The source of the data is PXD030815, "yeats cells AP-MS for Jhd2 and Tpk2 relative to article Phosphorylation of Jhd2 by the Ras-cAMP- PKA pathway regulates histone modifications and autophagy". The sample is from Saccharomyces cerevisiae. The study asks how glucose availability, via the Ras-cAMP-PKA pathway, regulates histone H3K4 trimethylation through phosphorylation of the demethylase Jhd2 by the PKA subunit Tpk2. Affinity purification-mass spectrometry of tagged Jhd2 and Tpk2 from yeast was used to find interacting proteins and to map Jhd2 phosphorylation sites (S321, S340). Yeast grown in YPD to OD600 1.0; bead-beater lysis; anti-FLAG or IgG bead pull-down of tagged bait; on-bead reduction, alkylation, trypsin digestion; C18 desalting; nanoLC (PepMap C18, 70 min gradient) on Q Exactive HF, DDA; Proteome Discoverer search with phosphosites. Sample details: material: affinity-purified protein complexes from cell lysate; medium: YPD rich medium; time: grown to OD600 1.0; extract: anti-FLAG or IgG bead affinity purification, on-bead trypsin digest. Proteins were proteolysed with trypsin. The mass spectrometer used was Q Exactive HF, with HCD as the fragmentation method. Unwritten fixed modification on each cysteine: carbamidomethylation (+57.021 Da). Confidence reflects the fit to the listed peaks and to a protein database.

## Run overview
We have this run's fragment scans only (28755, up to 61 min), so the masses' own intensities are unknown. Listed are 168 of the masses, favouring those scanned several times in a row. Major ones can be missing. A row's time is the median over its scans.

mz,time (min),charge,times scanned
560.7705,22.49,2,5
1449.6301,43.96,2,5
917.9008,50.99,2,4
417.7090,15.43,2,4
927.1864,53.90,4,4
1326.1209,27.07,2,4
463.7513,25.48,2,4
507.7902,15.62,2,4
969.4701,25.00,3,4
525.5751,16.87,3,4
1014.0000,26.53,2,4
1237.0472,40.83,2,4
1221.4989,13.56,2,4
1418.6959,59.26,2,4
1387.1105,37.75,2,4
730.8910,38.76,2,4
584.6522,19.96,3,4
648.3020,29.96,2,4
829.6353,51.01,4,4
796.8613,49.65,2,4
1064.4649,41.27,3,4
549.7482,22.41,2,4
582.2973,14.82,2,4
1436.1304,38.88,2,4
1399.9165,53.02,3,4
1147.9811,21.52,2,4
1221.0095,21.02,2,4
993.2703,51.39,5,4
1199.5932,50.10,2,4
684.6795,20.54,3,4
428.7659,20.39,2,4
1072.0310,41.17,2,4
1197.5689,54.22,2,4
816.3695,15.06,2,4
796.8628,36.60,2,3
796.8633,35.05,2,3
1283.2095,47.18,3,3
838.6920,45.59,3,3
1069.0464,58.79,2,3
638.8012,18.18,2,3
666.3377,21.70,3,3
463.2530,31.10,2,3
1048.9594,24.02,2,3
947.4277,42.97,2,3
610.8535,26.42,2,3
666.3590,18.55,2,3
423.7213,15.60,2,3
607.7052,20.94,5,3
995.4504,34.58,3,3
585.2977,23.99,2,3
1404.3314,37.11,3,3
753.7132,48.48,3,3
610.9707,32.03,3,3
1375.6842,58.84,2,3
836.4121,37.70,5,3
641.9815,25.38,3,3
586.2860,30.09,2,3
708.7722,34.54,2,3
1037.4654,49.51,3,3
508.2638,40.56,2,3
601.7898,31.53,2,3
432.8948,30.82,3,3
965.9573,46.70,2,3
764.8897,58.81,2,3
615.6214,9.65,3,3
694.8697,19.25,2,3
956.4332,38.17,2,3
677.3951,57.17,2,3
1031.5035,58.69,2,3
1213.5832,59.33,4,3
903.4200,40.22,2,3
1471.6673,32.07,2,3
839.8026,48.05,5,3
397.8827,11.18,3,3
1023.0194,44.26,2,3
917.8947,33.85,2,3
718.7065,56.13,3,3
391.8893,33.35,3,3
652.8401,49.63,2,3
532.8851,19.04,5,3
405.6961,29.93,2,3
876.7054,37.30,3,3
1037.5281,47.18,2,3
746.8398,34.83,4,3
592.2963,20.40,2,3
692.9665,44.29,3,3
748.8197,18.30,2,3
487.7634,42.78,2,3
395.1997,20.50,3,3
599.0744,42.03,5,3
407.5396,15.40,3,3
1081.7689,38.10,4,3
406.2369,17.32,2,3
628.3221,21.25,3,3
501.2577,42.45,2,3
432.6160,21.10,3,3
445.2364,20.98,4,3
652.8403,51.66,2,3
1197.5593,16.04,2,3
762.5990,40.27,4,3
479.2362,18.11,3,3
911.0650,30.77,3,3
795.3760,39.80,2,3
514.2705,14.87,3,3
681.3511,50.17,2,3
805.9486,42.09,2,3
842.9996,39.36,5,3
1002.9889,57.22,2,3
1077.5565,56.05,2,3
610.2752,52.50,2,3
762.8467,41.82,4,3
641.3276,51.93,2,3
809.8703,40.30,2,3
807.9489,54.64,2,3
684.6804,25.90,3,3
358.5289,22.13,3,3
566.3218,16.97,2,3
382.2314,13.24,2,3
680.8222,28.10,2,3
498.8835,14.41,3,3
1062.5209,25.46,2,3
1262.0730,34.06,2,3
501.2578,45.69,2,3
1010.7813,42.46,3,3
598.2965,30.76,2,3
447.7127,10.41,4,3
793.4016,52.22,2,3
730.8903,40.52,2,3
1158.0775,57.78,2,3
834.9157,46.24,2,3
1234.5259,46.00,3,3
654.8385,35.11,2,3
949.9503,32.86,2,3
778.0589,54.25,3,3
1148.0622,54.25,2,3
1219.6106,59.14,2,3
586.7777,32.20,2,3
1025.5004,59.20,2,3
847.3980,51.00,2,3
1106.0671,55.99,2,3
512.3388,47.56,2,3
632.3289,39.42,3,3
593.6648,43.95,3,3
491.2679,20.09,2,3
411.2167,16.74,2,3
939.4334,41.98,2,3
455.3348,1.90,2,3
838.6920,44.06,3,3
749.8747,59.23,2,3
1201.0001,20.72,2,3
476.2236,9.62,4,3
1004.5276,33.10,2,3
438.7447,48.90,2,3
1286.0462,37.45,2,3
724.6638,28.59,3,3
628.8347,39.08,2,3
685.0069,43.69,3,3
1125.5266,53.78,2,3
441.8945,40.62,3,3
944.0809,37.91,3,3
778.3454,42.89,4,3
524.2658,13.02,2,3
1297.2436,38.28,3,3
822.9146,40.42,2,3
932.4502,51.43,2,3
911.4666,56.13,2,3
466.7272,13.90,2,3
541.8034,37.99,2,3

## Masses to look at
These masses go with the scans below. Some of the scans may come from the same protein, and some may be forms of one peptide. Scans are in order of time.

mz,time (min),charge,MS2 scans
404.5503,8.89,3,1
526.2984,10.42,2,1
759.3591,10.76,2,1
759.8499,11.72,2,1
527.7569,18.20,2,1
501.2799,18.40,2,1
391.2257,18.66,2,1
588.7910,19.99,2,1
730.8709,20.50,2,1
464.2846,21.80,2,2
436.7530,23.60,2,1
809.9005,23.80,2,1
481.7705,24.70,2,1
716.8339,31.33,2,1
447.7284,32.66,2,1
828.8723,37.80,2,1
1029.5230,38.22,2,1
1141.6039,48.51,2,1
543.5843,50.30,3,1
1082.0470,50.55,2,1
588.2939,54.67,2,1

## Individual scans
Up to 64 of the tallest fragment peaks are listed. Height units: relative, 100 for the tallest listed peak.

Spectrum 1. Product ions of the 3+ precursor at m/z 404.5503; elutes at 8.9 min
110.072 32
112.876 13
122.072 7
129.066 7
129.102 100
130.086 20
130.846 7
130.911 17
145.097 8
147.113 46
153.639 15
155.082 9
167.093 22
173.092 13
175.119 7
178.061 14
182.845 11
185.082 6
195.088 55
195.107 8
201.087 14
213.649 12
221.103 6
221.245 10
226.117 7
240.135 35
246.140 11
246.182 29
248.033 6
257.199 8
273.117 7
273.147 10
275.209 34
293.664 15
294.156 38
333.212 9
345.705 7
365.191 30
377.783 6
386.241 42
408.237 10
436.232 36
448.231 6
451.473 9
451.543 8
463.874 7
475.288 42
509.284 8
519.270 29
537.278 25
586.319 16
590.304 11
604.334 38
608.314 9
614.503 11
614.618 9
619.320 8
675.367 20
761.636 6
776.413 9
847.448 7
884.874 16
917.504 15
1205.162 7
Call: GHVAATAEAEKK (prob. 99%)
Fragment assignments: 110.07 H immonium; 129.10 y1-H2O; 130.09 y1-NH3; 145.10 internal AT-CO; 147.11 y1; 155.08 internal AT-H2O; 167.09 a2; 173.09 internal AT; 195.09 b2; 201.09 internal AE; 257.20 y2-H2O; 275.21 y2; 293.66 y5-H2O++; 294.16 b3; 365.19 b4; 386.24 y3-H2O; 408.24 a5; 436.23 b5; 475.29 y4; 509.28 y10++; 519.27 b6-H2O; 537.28 b6; 586.32 y5-H2O; 590.30 b7-H2O; 604.33 y5; 608.31 b7; 675.37 y6; 776.41 y7; 847.45 y8

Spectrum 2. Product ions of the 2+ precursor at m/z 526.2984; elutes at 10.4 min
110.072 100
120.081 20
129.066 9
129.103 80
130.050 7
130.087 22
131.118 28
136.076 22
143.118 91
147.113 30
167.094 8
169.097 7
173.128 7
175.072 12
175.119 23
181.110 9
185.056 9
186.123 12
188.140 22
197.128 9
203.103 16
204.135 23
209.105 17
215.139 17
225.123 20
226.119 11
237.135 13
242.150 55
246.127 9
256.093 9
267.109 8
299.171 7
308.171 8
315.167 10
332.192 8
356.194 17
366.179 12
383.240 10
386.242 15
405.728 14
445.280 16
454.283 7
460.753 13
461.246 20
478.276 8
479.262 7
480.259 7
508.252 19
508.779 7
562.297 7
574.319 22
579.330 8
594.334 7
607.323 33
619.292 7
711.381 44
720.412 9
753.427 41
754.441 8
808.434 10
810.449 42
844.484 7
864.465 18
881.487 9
Call: LQVHEIQGK (prob. 99%)
Fragment assignments: 110.07 H immonium; 129.10 y1-H2O; 130.09 y1-NH3; 147.11 y1; 186.12 y2-H2O; 204.14 y2; 225.12 b2-NH3; 237.14 internal VH; 242.15 b2; 267.11 internal HE; 299.17 internal IQG; 315.17 y3-NH3; 332.19 y3; 356.19 y6++; 366.18 internal VHE; 405.73 y7++; 445.28 y4; 460.75 y8-H2O++; 478.28 b4; 479.26 internal VHEI; 508.25 internal HEIQ; 574.32 y5; 579.33 a5; 607.32 b5; 711.38 y6; 720.41 b6; 810.45 y7

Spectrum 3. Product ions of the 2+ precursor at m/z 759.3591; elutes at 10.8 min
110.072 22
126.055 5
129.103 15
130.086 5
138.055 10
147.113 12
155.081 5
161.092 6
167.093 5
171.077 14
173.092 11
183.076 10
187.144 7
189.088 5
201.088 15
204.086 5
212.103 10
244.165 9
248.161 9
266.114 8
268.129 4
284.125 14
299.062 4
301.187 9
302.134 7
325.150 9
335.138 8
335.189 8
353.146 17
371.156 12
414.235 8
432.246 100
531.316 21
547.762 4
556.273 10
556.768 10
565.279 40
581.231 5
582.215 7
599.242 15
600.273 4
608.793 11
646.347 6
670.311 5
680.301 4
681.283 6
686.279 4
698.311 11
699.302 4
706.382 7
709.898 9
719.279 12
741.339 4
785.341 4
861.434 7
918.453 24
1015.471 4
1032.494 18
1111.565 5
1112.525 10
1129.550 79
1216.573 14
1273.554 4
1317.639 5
Call: EATSPNGTNDVPSTK (prob. 99%)
Fragment assignments: 129.10 y1-H2O; 130.09 y1-NH3; 147.11 y1; 161.09 internal TS-CO; 171.08 internal TS-H2O; 173.09 a2; 183.08 b2-H2O; 189.09 internal TS; 201.09 b2; 212.10 internal PN; 248.16 y2; 284.13 b3-H2O; 302.13 b3; 335.19 y3; 371.16 b4-H2O; 414.24 y4-H2O; 432.25 y4; 531.32 y5; 556.27 y11-H2O++; 556.77 y11-NH3++; 565.28 y11++; 599.24 internal PNGTND; 608.79 y12++; 646.35 y6; 861.43 y8; 918.45 y9; 1015.47 y10-NH3; 1032.49 y10; 1112.53 y11-NH3; 1129.55 y11; 1216.57 y12; 1317.64 y13

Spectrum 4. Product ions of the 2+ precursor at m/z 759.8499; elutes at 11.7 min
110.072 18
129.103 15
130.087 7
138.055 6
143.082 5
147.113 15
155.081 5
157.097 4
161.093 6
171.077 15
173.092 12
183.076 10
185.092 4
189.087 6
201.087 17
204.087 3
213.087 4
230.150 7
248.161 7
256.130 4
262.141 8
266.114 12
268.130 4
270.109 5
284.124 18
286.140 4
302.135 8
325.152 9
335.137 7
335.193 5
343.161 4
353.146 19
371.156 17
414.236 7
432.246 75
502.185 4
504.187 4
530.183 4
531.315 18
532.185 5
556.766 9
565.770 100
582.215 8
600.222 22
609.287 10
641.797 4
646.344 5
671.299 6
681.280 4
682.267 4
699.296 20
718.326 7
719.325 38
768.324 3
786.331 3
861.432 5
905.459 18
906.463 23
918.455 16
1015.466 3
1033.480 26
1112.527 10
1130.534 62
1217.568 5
Compared with scan 3, this peptide measures about 0.98 Da heavier. Recurring here: scan 3's y1, y2, y3, y4, y5, y6, y8 and y9. Moved by the same mass, divided by the ion's charge: that scan's y10 to 1033.48, y11 to 1130.53, y11++ to 565.77, y12 to 1217.57, y12++ to 609.29.
Call: EATSPN(+0.98)GTNDVPSTK (prob. 99%)
Fragment assignments: 129.10 y1-H2O; 130.09 y1-NH3; 147.11 y1; 157.10 internal SP-CO; 161.09 internal TS-CO; 171.08 internal TS-H2O; 173.09 a2; 183.08 b2-H2O; 185.09 internal SP; 189.09 internal TS; 201.09 b2; 213.09 internal PN(+0.98); 230.15 y2-H2O; 248.16 y2; 268.13 internal TSP-H2O; 270.11 internal PN(+0.98)G; 284.12 b3-H2O; 286.14 internal TSP; 302.14 b3; 335.19 y3; 371.16 b4-H2O; 414.24 y4-H2O; 432.25 y4; 531.32 y5; 556.77 y11-H2O++; 565.77 y11++; 609.29 y12++; 646.34 y6; 861.43 y8; 918.46 y9; 1015.47 y10-H2O; 1033.48 y10; 1112.53 y11-H2O; 1130.53 y11; 1217.57 y12

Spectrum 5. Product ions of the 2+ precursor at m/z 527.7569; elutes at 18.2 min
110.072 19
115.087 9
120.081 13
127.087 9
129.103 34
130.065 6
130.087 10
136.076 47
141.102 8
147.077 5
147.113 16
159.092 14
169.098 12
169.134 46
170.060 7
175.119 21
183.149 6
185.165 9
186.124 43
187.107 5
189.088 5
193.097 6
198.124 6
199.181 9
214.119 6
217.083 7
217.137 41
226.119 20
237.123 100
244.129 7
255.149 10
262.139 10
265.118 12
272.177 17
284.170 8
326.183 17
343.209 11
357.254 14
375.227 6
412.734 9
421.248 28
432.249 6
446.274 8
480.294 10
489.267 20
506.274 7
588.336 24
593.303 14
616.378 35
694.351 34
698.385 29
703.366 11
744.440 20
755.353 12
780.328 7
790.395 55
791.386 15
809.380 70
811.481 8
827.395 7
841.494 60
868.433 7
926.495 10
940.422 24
Call: TYSDVGGLDK (prob. 99%)
Fragment assignments: 129.10 y1-H2O; 130.09 y1-NH3; 136.08 Y immonium; 147.11 y1; 214.12 internal VGG; 237.12 a2; 244.13 y2-H2O; 262.14 y2; 265.12 b2; 375.23 y3; 432.25 y4; 489.27 y5; 588.34 y6; 703.37 y7; 790.40 y8

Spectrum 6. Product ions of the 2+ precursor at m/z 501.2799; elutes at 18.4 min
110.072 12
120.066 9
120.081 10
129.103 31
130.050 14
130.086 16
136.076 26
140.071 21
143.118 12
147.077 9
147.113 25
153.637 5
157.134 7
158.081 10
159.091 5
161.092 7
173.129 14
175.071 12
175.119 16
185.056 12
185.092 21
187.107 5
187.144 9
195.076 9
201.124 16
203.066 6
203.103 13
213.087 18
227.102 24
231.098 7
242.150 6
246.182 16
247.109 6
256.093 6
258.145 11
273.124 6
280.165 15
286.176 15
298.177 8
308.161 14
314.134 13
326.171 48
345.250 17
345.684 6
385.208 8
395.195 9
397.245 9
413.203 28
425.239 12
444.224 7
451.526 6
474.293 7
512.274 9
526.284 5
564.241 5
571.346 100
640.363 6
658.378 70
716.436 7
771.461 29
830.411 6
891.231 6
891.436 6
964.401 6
Call: ETLSPEVVK (prob. 99%)
Fragment assignments: 129.10 y1-H2O; 130.09 y1-NH3; 147.11 y1; 173.13 internal LS-CO; 185.09 internal SP; 201.12 internal LS; 203.10 a2; 213.09 b2-H2O; 227.10 internal PE; 231.10 b2; 246.18 y2; 280.17 internal LSP-H2O; 286.18 y5++; 298.18 internal LSP; 314.13 internal SPE; 326.17 b3-H2O; 345.25 y3; 413.20 b4-H2O; 425.24 internal PEVV; 474.29 y4; 571.35 y5; 640.36 y6-H2O; 658.38 y6; 771.46 y7

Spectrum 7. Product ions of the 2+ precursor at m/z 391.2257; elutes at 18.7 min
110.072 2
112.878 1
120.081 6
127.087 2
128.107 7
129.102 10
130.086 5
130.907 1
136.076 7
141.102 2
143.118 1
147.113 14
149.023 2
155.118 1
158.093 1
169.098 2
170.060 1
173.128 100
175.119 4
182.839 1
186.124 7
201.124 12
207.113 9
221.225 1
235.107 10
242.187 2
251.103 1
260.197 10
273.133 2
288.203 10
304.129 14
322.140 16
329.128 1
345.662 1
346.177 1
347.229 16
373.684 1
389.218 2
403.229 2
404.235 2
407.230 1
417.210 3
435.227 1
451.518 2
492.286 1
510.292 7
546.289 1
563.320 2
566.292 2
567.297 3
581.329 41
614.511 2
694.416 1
Call: SIAYSLK (prob. 99%)
Fragment assignments: 129.10 y1-H2O; 130.09 y1-NH3; 136.08 Y immonium; 147.11 y1; 173.13 a2; 201.12 b2; 207.11 internal AY-CO; 235.11 internal AY; 242.19 y2-H2O; 251.10 internal YS; 260.20 y2; 304.13 internal AYS-H2O; 322.14 internal AYS; 347.23 y3; 407.23 a4; 417.21 b4-H2O; 435.23 b4; 492.29 y4-H2O; 510.29 y4; 563.32 y5-H2O; 581.33 y5; 694.42 y6

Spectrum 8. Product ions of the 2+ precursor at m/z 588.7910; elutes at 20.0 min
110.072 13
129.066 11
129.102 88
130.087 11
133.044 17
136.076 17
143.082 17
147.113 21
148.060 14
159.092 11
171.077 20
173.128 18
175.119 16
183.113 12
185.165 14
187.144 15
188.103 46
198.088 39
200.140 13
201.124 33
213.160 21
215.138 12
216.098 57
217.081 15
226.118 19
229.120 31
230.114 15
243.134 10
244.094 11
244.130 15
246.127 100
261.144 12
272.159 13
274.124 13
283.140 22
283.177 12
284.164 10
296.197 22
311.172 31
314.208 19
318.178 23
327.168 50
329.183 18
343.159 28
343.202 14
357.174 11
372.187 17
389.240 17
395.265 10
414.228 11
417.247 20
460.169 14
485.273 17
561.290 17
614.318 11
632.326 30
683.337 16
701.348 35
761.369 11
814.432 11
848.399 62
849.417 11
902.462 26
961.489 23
Call: NTISEAGDKLE (prob. 99%)
Fragment assignments: 148.06 y1; 188.10 a2; 198.09 b2-H2O; 216.10 b2; 243.13 y2-H2O; 244.09 internal AGD; 261.14 y2; 311.17 b3-H2O; 329.18 b3; 372.19 y7-H2O++; 389.24 y3; 561.29 y5; 614.32 y6-H2O; 632.33 y6; 761.37 y7; 848.40 y8; 961.49 y9

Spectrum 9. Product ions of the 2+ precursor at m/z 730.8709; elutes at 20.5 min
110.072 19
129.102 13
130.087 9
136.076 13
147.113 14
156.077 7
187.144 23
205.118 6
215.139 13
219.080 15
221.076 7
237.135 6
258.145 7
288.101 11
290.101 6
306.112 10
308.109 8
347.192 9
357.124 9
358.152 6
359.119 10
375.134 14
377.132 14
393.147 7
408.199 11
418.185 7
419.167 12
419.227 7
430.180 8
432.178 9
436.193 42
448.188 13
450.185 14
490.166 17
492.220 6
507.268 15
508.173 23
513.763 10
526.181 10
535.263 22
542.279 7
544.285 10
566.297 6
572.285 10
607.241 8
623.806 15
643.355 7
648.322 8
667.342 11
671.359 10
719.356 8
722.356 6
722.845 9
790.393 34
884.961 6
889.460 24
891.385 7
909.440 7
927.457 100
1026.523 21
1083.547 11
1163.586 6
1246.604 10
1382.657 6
Call: TLYGHVAATAEAEK (prob. 99%)
Fragment assignments: 110.07 H immonium; 129.10 y1-H2O; 130.09 y1-NH3; 136.08 Y immonium; 147.11 y1; 187.14 a2; 215.14 b2; 258.15 y2-H2O; 347.19 y3; 358.15 internal YGH; 513.76 y10++; 542.28 y11++; 544.29 a5; 572.29 b5; 623.81 y12++; 648.32 y6; 719.36 y7; 722.36 parent-NH3++; 790.39 y8; 889.46 y9; 1026.52 y10; 1083.55 y11; 1246.60 y12

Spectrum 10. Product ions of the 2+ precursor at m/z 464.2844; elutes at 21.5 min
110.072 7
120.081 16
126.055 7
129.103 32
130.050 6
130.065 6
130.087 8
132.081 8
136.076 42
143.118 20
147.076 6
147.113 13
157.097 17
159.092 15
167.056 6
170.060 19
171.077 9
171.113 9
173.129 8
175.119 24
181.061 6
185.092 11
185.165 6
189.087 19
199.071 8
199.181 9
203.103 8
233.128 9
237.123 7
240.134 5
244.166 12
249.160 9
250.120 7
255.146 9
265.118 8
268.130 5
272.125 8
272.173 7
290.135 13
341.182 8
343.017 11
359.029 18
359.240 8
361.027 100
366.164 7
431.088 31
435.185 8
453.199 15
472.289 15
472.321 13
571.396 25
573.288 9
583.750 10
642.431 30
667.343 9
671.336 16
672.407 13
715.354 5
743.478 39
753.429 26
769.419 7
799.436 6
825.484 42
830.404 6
Call: SPTAVLIAR (prob. 99%)
Fragment assignments: 157.10 a2; 175.12 y1; 185.09 b2; 268.13 b3-H2O; 359.24 y3; 472.32 y4; 571.40 y5; 642.43 y6; 743.48 y7

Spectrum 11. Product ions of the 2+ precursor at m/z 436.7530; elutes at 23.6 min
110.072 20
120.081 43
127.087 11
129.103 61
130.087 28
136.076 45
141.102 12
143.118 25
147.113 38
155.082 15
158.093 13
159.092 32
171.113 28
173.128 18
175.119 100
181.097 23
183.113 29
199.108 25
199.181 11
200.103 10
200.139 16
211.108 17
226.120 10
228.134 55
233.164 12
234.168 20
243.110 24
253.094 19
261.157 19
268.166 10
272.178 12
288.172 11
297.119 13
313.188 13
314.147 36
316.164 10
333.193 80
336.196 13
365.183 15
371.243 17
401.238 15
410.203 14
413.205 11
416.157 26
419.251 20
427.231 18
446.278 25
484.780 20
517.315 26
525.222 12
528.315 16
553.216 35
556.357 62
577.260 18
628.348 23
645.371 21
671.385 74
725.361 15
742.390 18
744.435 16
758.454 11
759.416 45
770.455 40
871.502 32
Call: LNQAIWK (prob. 99%)
Fragment assignments: 129.10 y1-H2O; 130.09 y1-NH3; 147.11 y1; 159.09 W immonium; 200.14 a2; 211.11 b2-NH3; 228.13 b2; 313.19 internal QAI; 314.15 internal NQA; 316.16 y2-NH3; 333.19 y2; 410.20 b4-NH3; 427.23 b4; 446.28 y3; 517.32 y4; 628.35 y5-NH3; 645.37 y5; 742.39 y6-NH3; 759.42 y6

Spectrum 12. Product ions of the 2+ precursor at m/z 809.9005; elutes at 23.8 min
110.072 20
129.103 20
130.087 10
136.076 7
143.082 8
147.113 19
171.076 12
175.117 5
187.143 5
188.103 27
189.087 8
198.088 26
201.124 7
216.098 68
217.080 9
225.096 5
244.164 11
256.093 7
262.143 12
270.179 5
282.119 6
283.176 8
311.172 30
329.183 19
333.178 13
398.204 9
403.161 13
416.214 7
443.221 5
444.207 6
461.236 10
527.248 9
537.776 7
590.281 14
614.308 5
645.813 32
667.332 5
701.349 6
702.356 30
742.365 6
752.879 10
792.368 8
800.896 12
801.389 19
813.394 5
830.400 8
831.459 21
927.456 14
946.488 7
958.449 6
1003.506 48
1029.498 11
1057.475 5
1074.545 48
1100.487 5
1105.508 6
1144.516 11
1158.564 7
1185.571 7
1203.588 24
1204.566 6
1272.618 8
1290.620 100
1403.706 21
Against scan 8, this peptide measures about 442.22 Da heavier. Recurring here: scan 8's b2 and b3. Shifted by that mass: scan 8's y1 to 590.28 (y5 here), y3 to 831.46 (y7 here), y5 to 1003.51 (y9 here), y6 to 1074.55 (y10 here), y7 to 1203.59 (y11 here).
Call: NTISEAGDKLEQADK (prob. 99%)
Fragment assignments: 129.10 y1-H2O; 130.09 y1-NH3; 147.11 y1; 188.10 a2; 189.09 internal SE-CO; 198.09 b2-H2O; 201.12 internal IS; 216.10 b2; 217.08 internal SE; 262.14 y2; 311.17 b3-H2O; 329.18 b3; 333.18 y3; 398.20 b4-H2O; 416.21 b4; 443.22 y4-H2O; 444.21 y4-NH3; 461.24 y4; 527.25 b5-H2O; 537.78 y10++; 590.28 y5; 645.81 y12++; 702.36 y13++; 752.88 y14++; 800.90 parent-H2O++; 801.39 parent-NH3++; 831.46 y7; 946.49 y8; 1003.51 y9; 1074.55 y10; 1158.56 b11; 1185.57 y11-H2O; 1203.59 y11; 1272.62 y12-H2O; 1290.62 y12; 1403.71 y13

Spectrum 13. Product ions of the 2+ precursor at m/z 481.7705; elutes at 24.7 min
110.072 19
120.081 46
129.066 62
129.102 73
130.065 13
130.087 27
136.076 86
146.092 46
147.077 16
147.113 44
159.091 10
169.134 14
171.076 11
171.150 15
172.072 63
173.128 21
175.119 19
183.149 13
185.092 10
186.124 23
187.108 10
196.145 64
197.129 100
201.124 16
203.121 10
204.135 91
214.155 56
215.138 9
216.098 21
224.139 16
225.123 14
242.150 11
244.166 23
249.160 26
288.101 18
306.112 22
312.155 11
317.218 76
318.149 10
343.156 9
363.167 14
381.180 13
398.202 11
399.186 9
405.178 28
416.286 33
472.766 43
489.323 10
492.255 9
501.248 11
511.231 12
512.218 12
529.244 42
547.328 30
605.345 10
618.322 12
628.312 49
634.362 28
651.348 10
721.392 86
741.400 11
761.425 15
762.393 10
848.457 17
Call: QISSMVLGK (prob. 99%)
Fragment assignments: 129.10 y1-H2O; 130.09 y1-NH3; 147.11 y1; 186.12 y2-H2O; 187.11 y2-NH3; 204.14 y2; 214.16 a2; 224.14 b2-H2O; 225.12 b2-NH3; 242.15 b2; 288.10 internal SSM-H2O; 306.11 internal SSM; 312.16 b3-NH3; 317.22 y3; 318.15 internal SMV; 398.20 b4-H2O; 399.19 b4-NH3; 405.18 internal SSMV; 416.29 y4; 472.77 parent-H2O++; 529.24 b5-H2O; 547.33 y5; 628.31 b6-H2O; 634.36 y6; 721.39 y7; 741.40 b7-H2O

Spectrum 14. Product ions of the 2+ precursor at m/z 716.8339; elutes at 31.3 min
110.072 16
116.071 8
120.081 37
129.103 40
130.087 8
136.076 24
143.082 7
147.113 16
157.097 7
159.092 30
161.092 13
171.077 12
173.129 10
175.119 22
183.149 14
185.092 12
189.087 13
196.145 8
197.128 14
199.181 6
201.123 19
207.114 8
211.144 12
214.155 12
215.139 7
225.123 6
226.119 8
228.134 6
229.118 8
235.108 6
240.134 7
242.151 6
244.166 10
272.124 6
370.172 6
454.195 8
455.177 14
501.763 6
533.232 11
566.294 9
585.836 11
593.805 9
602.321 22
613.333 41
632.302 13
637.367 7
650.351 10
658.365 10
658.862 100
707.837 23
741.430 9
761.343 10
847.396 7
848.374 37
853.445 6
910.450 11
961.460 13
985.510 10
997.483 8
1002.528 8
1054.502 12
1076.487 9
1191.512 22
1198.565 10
Call: QLDDLSEVENDR (prob. 99%)
Fragment assignments: 175.12 y1; 214.16 a2; 225.12 b2-NH3; 242.15 b2; 454.20 b4-H2O; 455.18 b4-NH3; 533.23 y4; 632.30 y5; 761.34 y6; 848.37 y7; 961.46 y8; 1076.49 y9; 1191.51 y10

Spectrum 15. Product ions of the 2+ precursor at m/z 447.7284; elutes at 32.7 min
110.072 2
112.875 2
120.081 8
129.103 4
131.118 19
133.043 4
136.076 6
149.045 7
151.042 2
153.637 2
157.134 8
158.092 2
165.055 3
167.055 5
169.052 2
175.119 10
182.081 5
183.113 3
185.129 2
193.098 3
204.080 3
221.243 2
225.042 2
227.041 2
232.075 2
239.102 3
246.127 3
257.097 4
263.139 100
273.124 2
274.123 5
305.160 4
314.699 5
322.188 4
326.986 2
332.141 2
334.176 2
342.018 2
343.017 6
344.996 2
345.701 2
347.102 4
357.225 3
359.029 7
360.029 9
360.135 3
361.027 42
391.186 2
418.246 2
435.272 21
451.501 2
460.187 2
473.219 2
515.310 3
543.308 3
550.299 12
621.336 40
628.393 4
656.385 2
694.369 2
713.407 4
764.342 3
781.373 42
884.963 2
Call: LCADLFR (prob. 99%)
Fragment assignments: 120.08 F immonium; 133.04 C(cam) immonium; 158.09 y1-NH3; 175.12 y1; 246.13 a2; 274.12 b2; 305.16 y2-NH3; 322.19 y2; 347.10 internal CAD; 391.19 y6++; 418.25 y3-NH3; 435.27 y3; 460.19 b4; 550.30 y4; 621.34 y5; 764.34 y6-NH3; 781.37 y6

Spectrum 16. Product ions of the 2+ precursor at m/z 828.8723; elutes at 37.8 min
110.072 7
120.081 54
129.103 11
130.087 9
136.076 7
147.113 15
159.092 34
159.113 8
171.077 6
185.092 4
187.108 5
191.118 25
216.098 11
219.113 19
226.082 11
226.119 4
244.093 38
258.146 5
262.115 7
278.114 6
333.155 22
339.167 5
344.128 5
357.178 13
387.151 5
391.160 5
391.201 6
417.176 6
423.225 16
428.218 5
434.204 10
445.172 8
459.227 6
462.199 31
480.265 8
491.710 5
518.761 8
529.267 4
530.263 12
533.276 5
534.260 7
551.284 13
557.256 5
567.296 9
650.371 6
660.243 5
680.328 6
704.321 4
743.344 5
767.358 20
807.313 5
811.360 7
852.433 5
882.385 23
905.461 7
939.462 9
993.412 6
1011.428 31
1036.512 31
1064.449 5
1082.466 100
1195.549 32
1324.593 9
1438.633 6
Call: AFNEIAEDSEQFEK (prob. 99%)
Fragment assignments: 120.08 F immonium; 129.10 y1-H2O; 130.09 y1-NH3; 147.11 y1; 191.12 a2; 216.10 internal NE-CO; 219.11 b2; 226.08 internal NE-H2O; 244.09 internal NE; 258.15 y2-H2O; 333.16 b3; 339.17 internal NEI-H2O; 357.18 internal NEI; 391.16 internal FNE; 423.23 y3; 434.20 a4; 445.17 b4-NH3; 462.20 b4; 533.28 y4-H2O; 534.26 y4-NH3; 551.28 y4; 680.33 y5; 767.36 y6; 882.39 y7; 993.41 y8-H2O; 1011.43 y8; 1064.45 y9-H2O; 1082.47 y9; 1195.55 y10; 1324.59 y11; 1438.63 y12

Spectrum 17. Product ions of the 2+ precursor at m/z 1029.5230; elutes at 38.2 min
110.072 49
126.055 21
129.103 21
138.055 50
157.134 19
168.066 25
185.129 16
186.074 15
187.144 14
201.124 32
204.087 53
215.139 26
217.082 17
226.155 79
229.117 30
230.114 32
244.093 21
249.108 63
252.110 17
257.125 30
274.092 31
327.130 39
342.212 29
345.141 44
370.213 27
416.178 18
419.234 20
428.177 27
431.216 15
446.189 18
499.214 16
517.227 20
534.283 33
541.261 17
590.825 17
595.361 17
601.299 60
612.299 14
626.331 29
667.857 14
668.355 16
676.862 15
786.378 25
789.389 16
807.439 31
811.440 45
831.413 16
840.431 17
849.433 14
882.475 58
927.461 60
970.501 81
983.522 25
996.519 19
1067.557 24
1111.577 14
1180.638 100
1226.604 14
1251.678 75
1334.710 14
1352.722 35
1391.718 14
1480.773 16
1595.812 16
Call: ALGGAPKPDYPIATQDTLTE (prob. 99%)
Fragment assignments: 157.13 a2; 185.13 b2; 249.11 y2; 327.13 internal TQD-H2O; 342.21 a5; 345.14 internal TQD; 370.21 b5; 416.18 internal ATQD; 431.22 internal DTLT; 446.19 internal TQDT; 534.28 b11++; 590.83 b12++; 595.36 b7; 601.30 internal PKPDY; 667.86 b14-H2O++; 668.36 b14-NH3++; 676.86 b14++; 807.44 b9; 970.50 b10; 1067.56 b11; 1180.64 b12; 1251.68 b13; 1334.71 b14-H2O; 1352.72 b14; 1480.77 b15; 1595.81 b16

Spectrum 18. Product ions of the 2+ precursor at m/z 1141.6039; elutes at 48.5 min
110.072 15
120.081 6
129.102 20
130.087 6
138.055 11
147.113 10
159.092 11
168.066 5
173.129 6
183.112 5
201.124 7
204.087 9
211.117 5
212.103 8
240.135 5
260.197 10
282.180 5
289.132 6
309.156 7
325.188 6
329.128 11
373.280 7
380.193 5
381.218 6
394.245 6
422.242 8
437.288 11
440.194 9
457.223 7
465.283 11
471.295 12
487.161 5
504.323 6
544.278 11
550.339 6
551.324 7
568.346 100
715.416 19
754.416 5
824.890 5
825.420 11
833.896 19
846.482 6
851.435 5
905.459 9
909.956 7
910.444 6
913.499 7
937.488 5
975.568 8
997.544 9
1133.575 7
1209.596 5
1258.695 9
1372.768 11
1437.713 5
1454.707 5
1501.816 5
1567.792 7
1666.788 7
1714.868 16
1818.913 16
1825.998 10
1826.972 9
Call: KCPAPNLEGGPSVFIFPPNIK (prob. 99%)
Fragment assignments: 120.08 F immonium; 129.10 y1-H2O; 130.09 y1-NH3; 147.11 y1; 212.10 internal PN; 260.20 y2; 289.13 b2; 309.16 internal PPN; 325.19 internal PNL; 329.13 internal CPA; 380.19 internal PAPN; 422.24 internal PPNI; 440.19 b4-NH3; 457.22 b4; 471.30 y4; 551.32 y5-NH3; 568.35 y5; 715.42 y6; 910.44 b8; 913.50 y17++; 975.57 y8; 997.54 y19++; 1372.77 y13; 1454.71 b14; 1501.82 y14; 1567.79 b15; 1714.87 b16; 1826.00 y17

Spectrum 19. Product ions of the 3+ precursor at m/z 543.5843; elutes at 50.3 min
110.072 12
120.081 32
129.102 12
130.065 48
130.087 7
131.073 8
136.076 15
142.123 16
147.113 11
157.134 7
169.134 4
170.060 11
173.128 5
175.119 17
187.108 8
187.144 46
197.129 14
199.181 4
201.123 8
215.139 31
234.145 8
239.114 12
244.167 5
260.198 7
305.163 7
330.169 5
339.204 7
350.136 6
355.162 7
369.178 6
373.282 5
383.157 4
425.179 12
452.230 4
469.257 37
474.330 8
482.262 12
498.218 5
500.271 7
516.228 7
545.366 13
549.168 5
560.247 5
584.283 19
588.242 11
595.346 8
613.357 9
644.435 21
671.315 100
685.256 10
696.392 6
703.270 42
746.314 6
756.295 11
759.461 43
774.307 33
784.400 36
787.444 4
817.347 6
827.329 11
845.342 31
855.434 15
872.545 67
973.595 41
Call: HTADYDAAISDFFR (prob. 99%)
Fragment assignments: 110.07 H immonium; 120.08 F immonium; 136.08 Y immonium; 173.13 internal IS-CO; 175.12 y1; 201.12 internal IS; 239.11 b2; 305.16 y2-NH3; 350.14 internal ADY; 425.18 b4; 452.23 y3-NH3; 469.26 y3; 560.25 a5; 584.28 y4; 588.24 b5; 671.32 y5; 685.26 b6-H2O; 703.27 b6; 746.31 a7; 756.30 b7-H2O; 774.31 b7; 784.40 y6; 817.35 a8; 827.33 b8-H2O; 845.34 b8; 855.43 y7

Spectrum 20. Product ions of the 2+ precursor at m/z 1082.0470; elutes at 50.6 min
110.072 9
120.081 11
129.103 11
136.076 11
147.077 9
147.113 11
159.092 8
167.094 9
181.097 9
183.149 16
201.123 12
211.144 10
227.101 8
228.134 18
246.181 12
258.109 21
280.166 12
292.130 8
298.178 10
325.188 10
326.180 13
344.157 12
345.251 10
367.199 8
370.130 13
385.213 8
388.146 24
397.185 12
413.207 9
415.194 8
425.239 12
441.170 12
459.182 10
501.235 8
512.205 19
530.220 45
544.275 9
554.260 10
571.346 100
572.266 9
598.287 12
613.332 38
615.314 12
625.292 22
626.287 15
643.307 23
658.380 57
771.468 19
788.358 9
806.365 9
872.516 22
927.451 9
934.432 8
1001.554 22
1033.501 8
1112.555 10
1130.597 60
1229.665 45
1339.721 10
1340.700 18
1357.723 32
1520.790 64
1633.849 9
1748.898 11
Relative to scan 6, the neutral mass is about 1161.53 Da heavier. Shared peaks include that scan's y1, y2, y3, y5, y6 and y7.
Call: AAGGSADIYQVEETLSPEVVK (prob. 99%)
Fragment assignments: 129.10 y1-H2O; 136.08 Y immonium; 147.11 y1; 201.12 internal LS; 227.10 internal PE; 228.13 internal QV; 246.18 y2; 280.17 internal LSP-H2O; 292.13 internal YQ; 298.18 internal LSP; 344.16 b5; 345.25 y3; 397.19 b6-H2O; 413.21 internal SPEV; 415.19 b6; 425.24 internal PEVV; 512.21 b7-H2O; 530.22 b7; 571.35 y5; 615.31 a8; 625.29 b8-H2O; 643.31 b8; 658.38 y6; 771.47 y7; 788.36 b9-H2O; 806.37 b9; 872.52 y8; 934.43 b10; 1001.55 y9; 1033.50 b11; 1130.60 y10; 1229.67 y11; 1339.72 y12-H2O; 1340.70 y12-NH3; 1357.72 y12; 1520.79 y13; 1748.90 y15

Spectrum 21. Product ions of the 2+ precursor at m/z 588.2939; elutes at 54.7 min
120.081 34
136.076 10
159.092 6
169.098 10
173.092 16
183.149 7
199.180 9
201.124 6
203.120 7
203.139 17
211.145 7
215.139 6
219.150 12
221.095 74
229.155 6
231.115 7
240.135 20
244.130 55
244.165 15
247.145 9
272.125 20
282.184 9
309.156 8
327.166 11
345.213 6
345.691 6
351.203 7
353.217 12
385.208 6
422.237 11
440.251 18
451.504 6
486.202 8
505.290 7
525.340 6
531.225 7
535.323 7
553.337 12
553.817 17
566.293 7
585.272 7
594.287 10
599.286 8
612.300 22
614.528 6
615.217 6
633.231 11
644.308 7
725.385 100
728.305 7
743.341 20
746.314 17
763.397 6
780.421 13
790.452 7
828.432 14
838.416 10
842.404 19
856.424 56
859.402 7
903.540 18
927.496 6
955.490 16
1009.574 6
Call: LPAASLGDMVMA (prob. 99%)
Fragment assignments: 183.15 a2; 211.15 b2; 221.10 y2; 240.14 internal PAA; 282.18 b3; 327.17 internal PAAS; 353.22 b4; 422.24 b5-H2O; 440.25 b5; 525.34 a6; 535.32 b6-H2O; 553.34 b6; 725.39 b8; 828.43 a9; 838.42 b9-H2O; 856.42 b9; 927.50 a10; 955.49 b10

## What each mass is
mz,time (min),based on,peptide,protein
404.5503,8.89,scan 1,GHVAATAEAEKK,PST2
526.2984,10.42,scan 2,LQVHEIQGK,PST2
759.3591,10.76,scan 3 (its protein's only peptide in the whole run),EATSPNGTNDVPSTK,HIS3 (rests on one peptide)
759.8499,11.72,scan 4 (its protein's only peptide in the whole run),EATSPN(+0.98)GTNDVPSTK,HIS3 (rests on one peptide)
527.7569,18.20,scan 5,TYSDVGGLDK,RPT5
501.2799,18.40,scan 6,ETLSPEVVK,PST2
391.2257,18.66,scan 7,SIAYSLK,SSA2 (or a close relative)
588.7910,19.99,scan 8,NTISEAGDKLE,SSA2 (or a close relative)
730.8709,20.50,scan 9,TLYGHVAATAEAEK,PST2
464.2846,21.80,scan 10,SPTAVLIAR,CCT6
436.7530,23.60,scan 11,LNQAIWK,RPL31B (or a close relative)
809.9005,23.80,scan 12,NTISEAGDKLEQADK,SSA2 (or a close relative)
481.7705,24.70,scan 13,QISSMVLGK,SSA2 (or a close relative)
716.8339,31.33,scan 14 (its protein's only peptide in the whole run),QLDDLSEVENDR,IDI1 (rests on one peptide)
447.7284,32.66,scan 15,LCADLFR,SSA2 (or a close relative)
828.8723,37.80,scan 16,AFNEIAEDSEQFEK,HSP82
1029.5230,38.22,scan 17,ALGGAPKPDYPIATQDTLTE,PST2
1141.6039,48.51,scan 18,KCPAPNLEGGPSVFIFPPNIK,-
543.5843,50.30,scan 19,HTADYDAAISDFFR,ADE17 (or a close relative)
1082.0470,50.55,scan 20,AAGGSADIYQVEETLSPEVVK,PST2
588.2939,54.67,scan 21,LPAASLGDMVMA,RPL23A

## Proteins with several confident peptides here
- Scans 1, 2, 6, 9, 17 and 20: 6 peptides of Protoplast secreted protein 2 (PST2, Q12335). These scans cover residues 10-24, 28-68 and 181-189 of its 198 residues.
- Scans 7, 8, 12, 13 and 15: 5 peptides of Heat shock protein SSA2 (SSA2, P10592). These scans cover residues 116-124, 302-308 and 541-562 of its 639 residues. Each could also come from a close relative.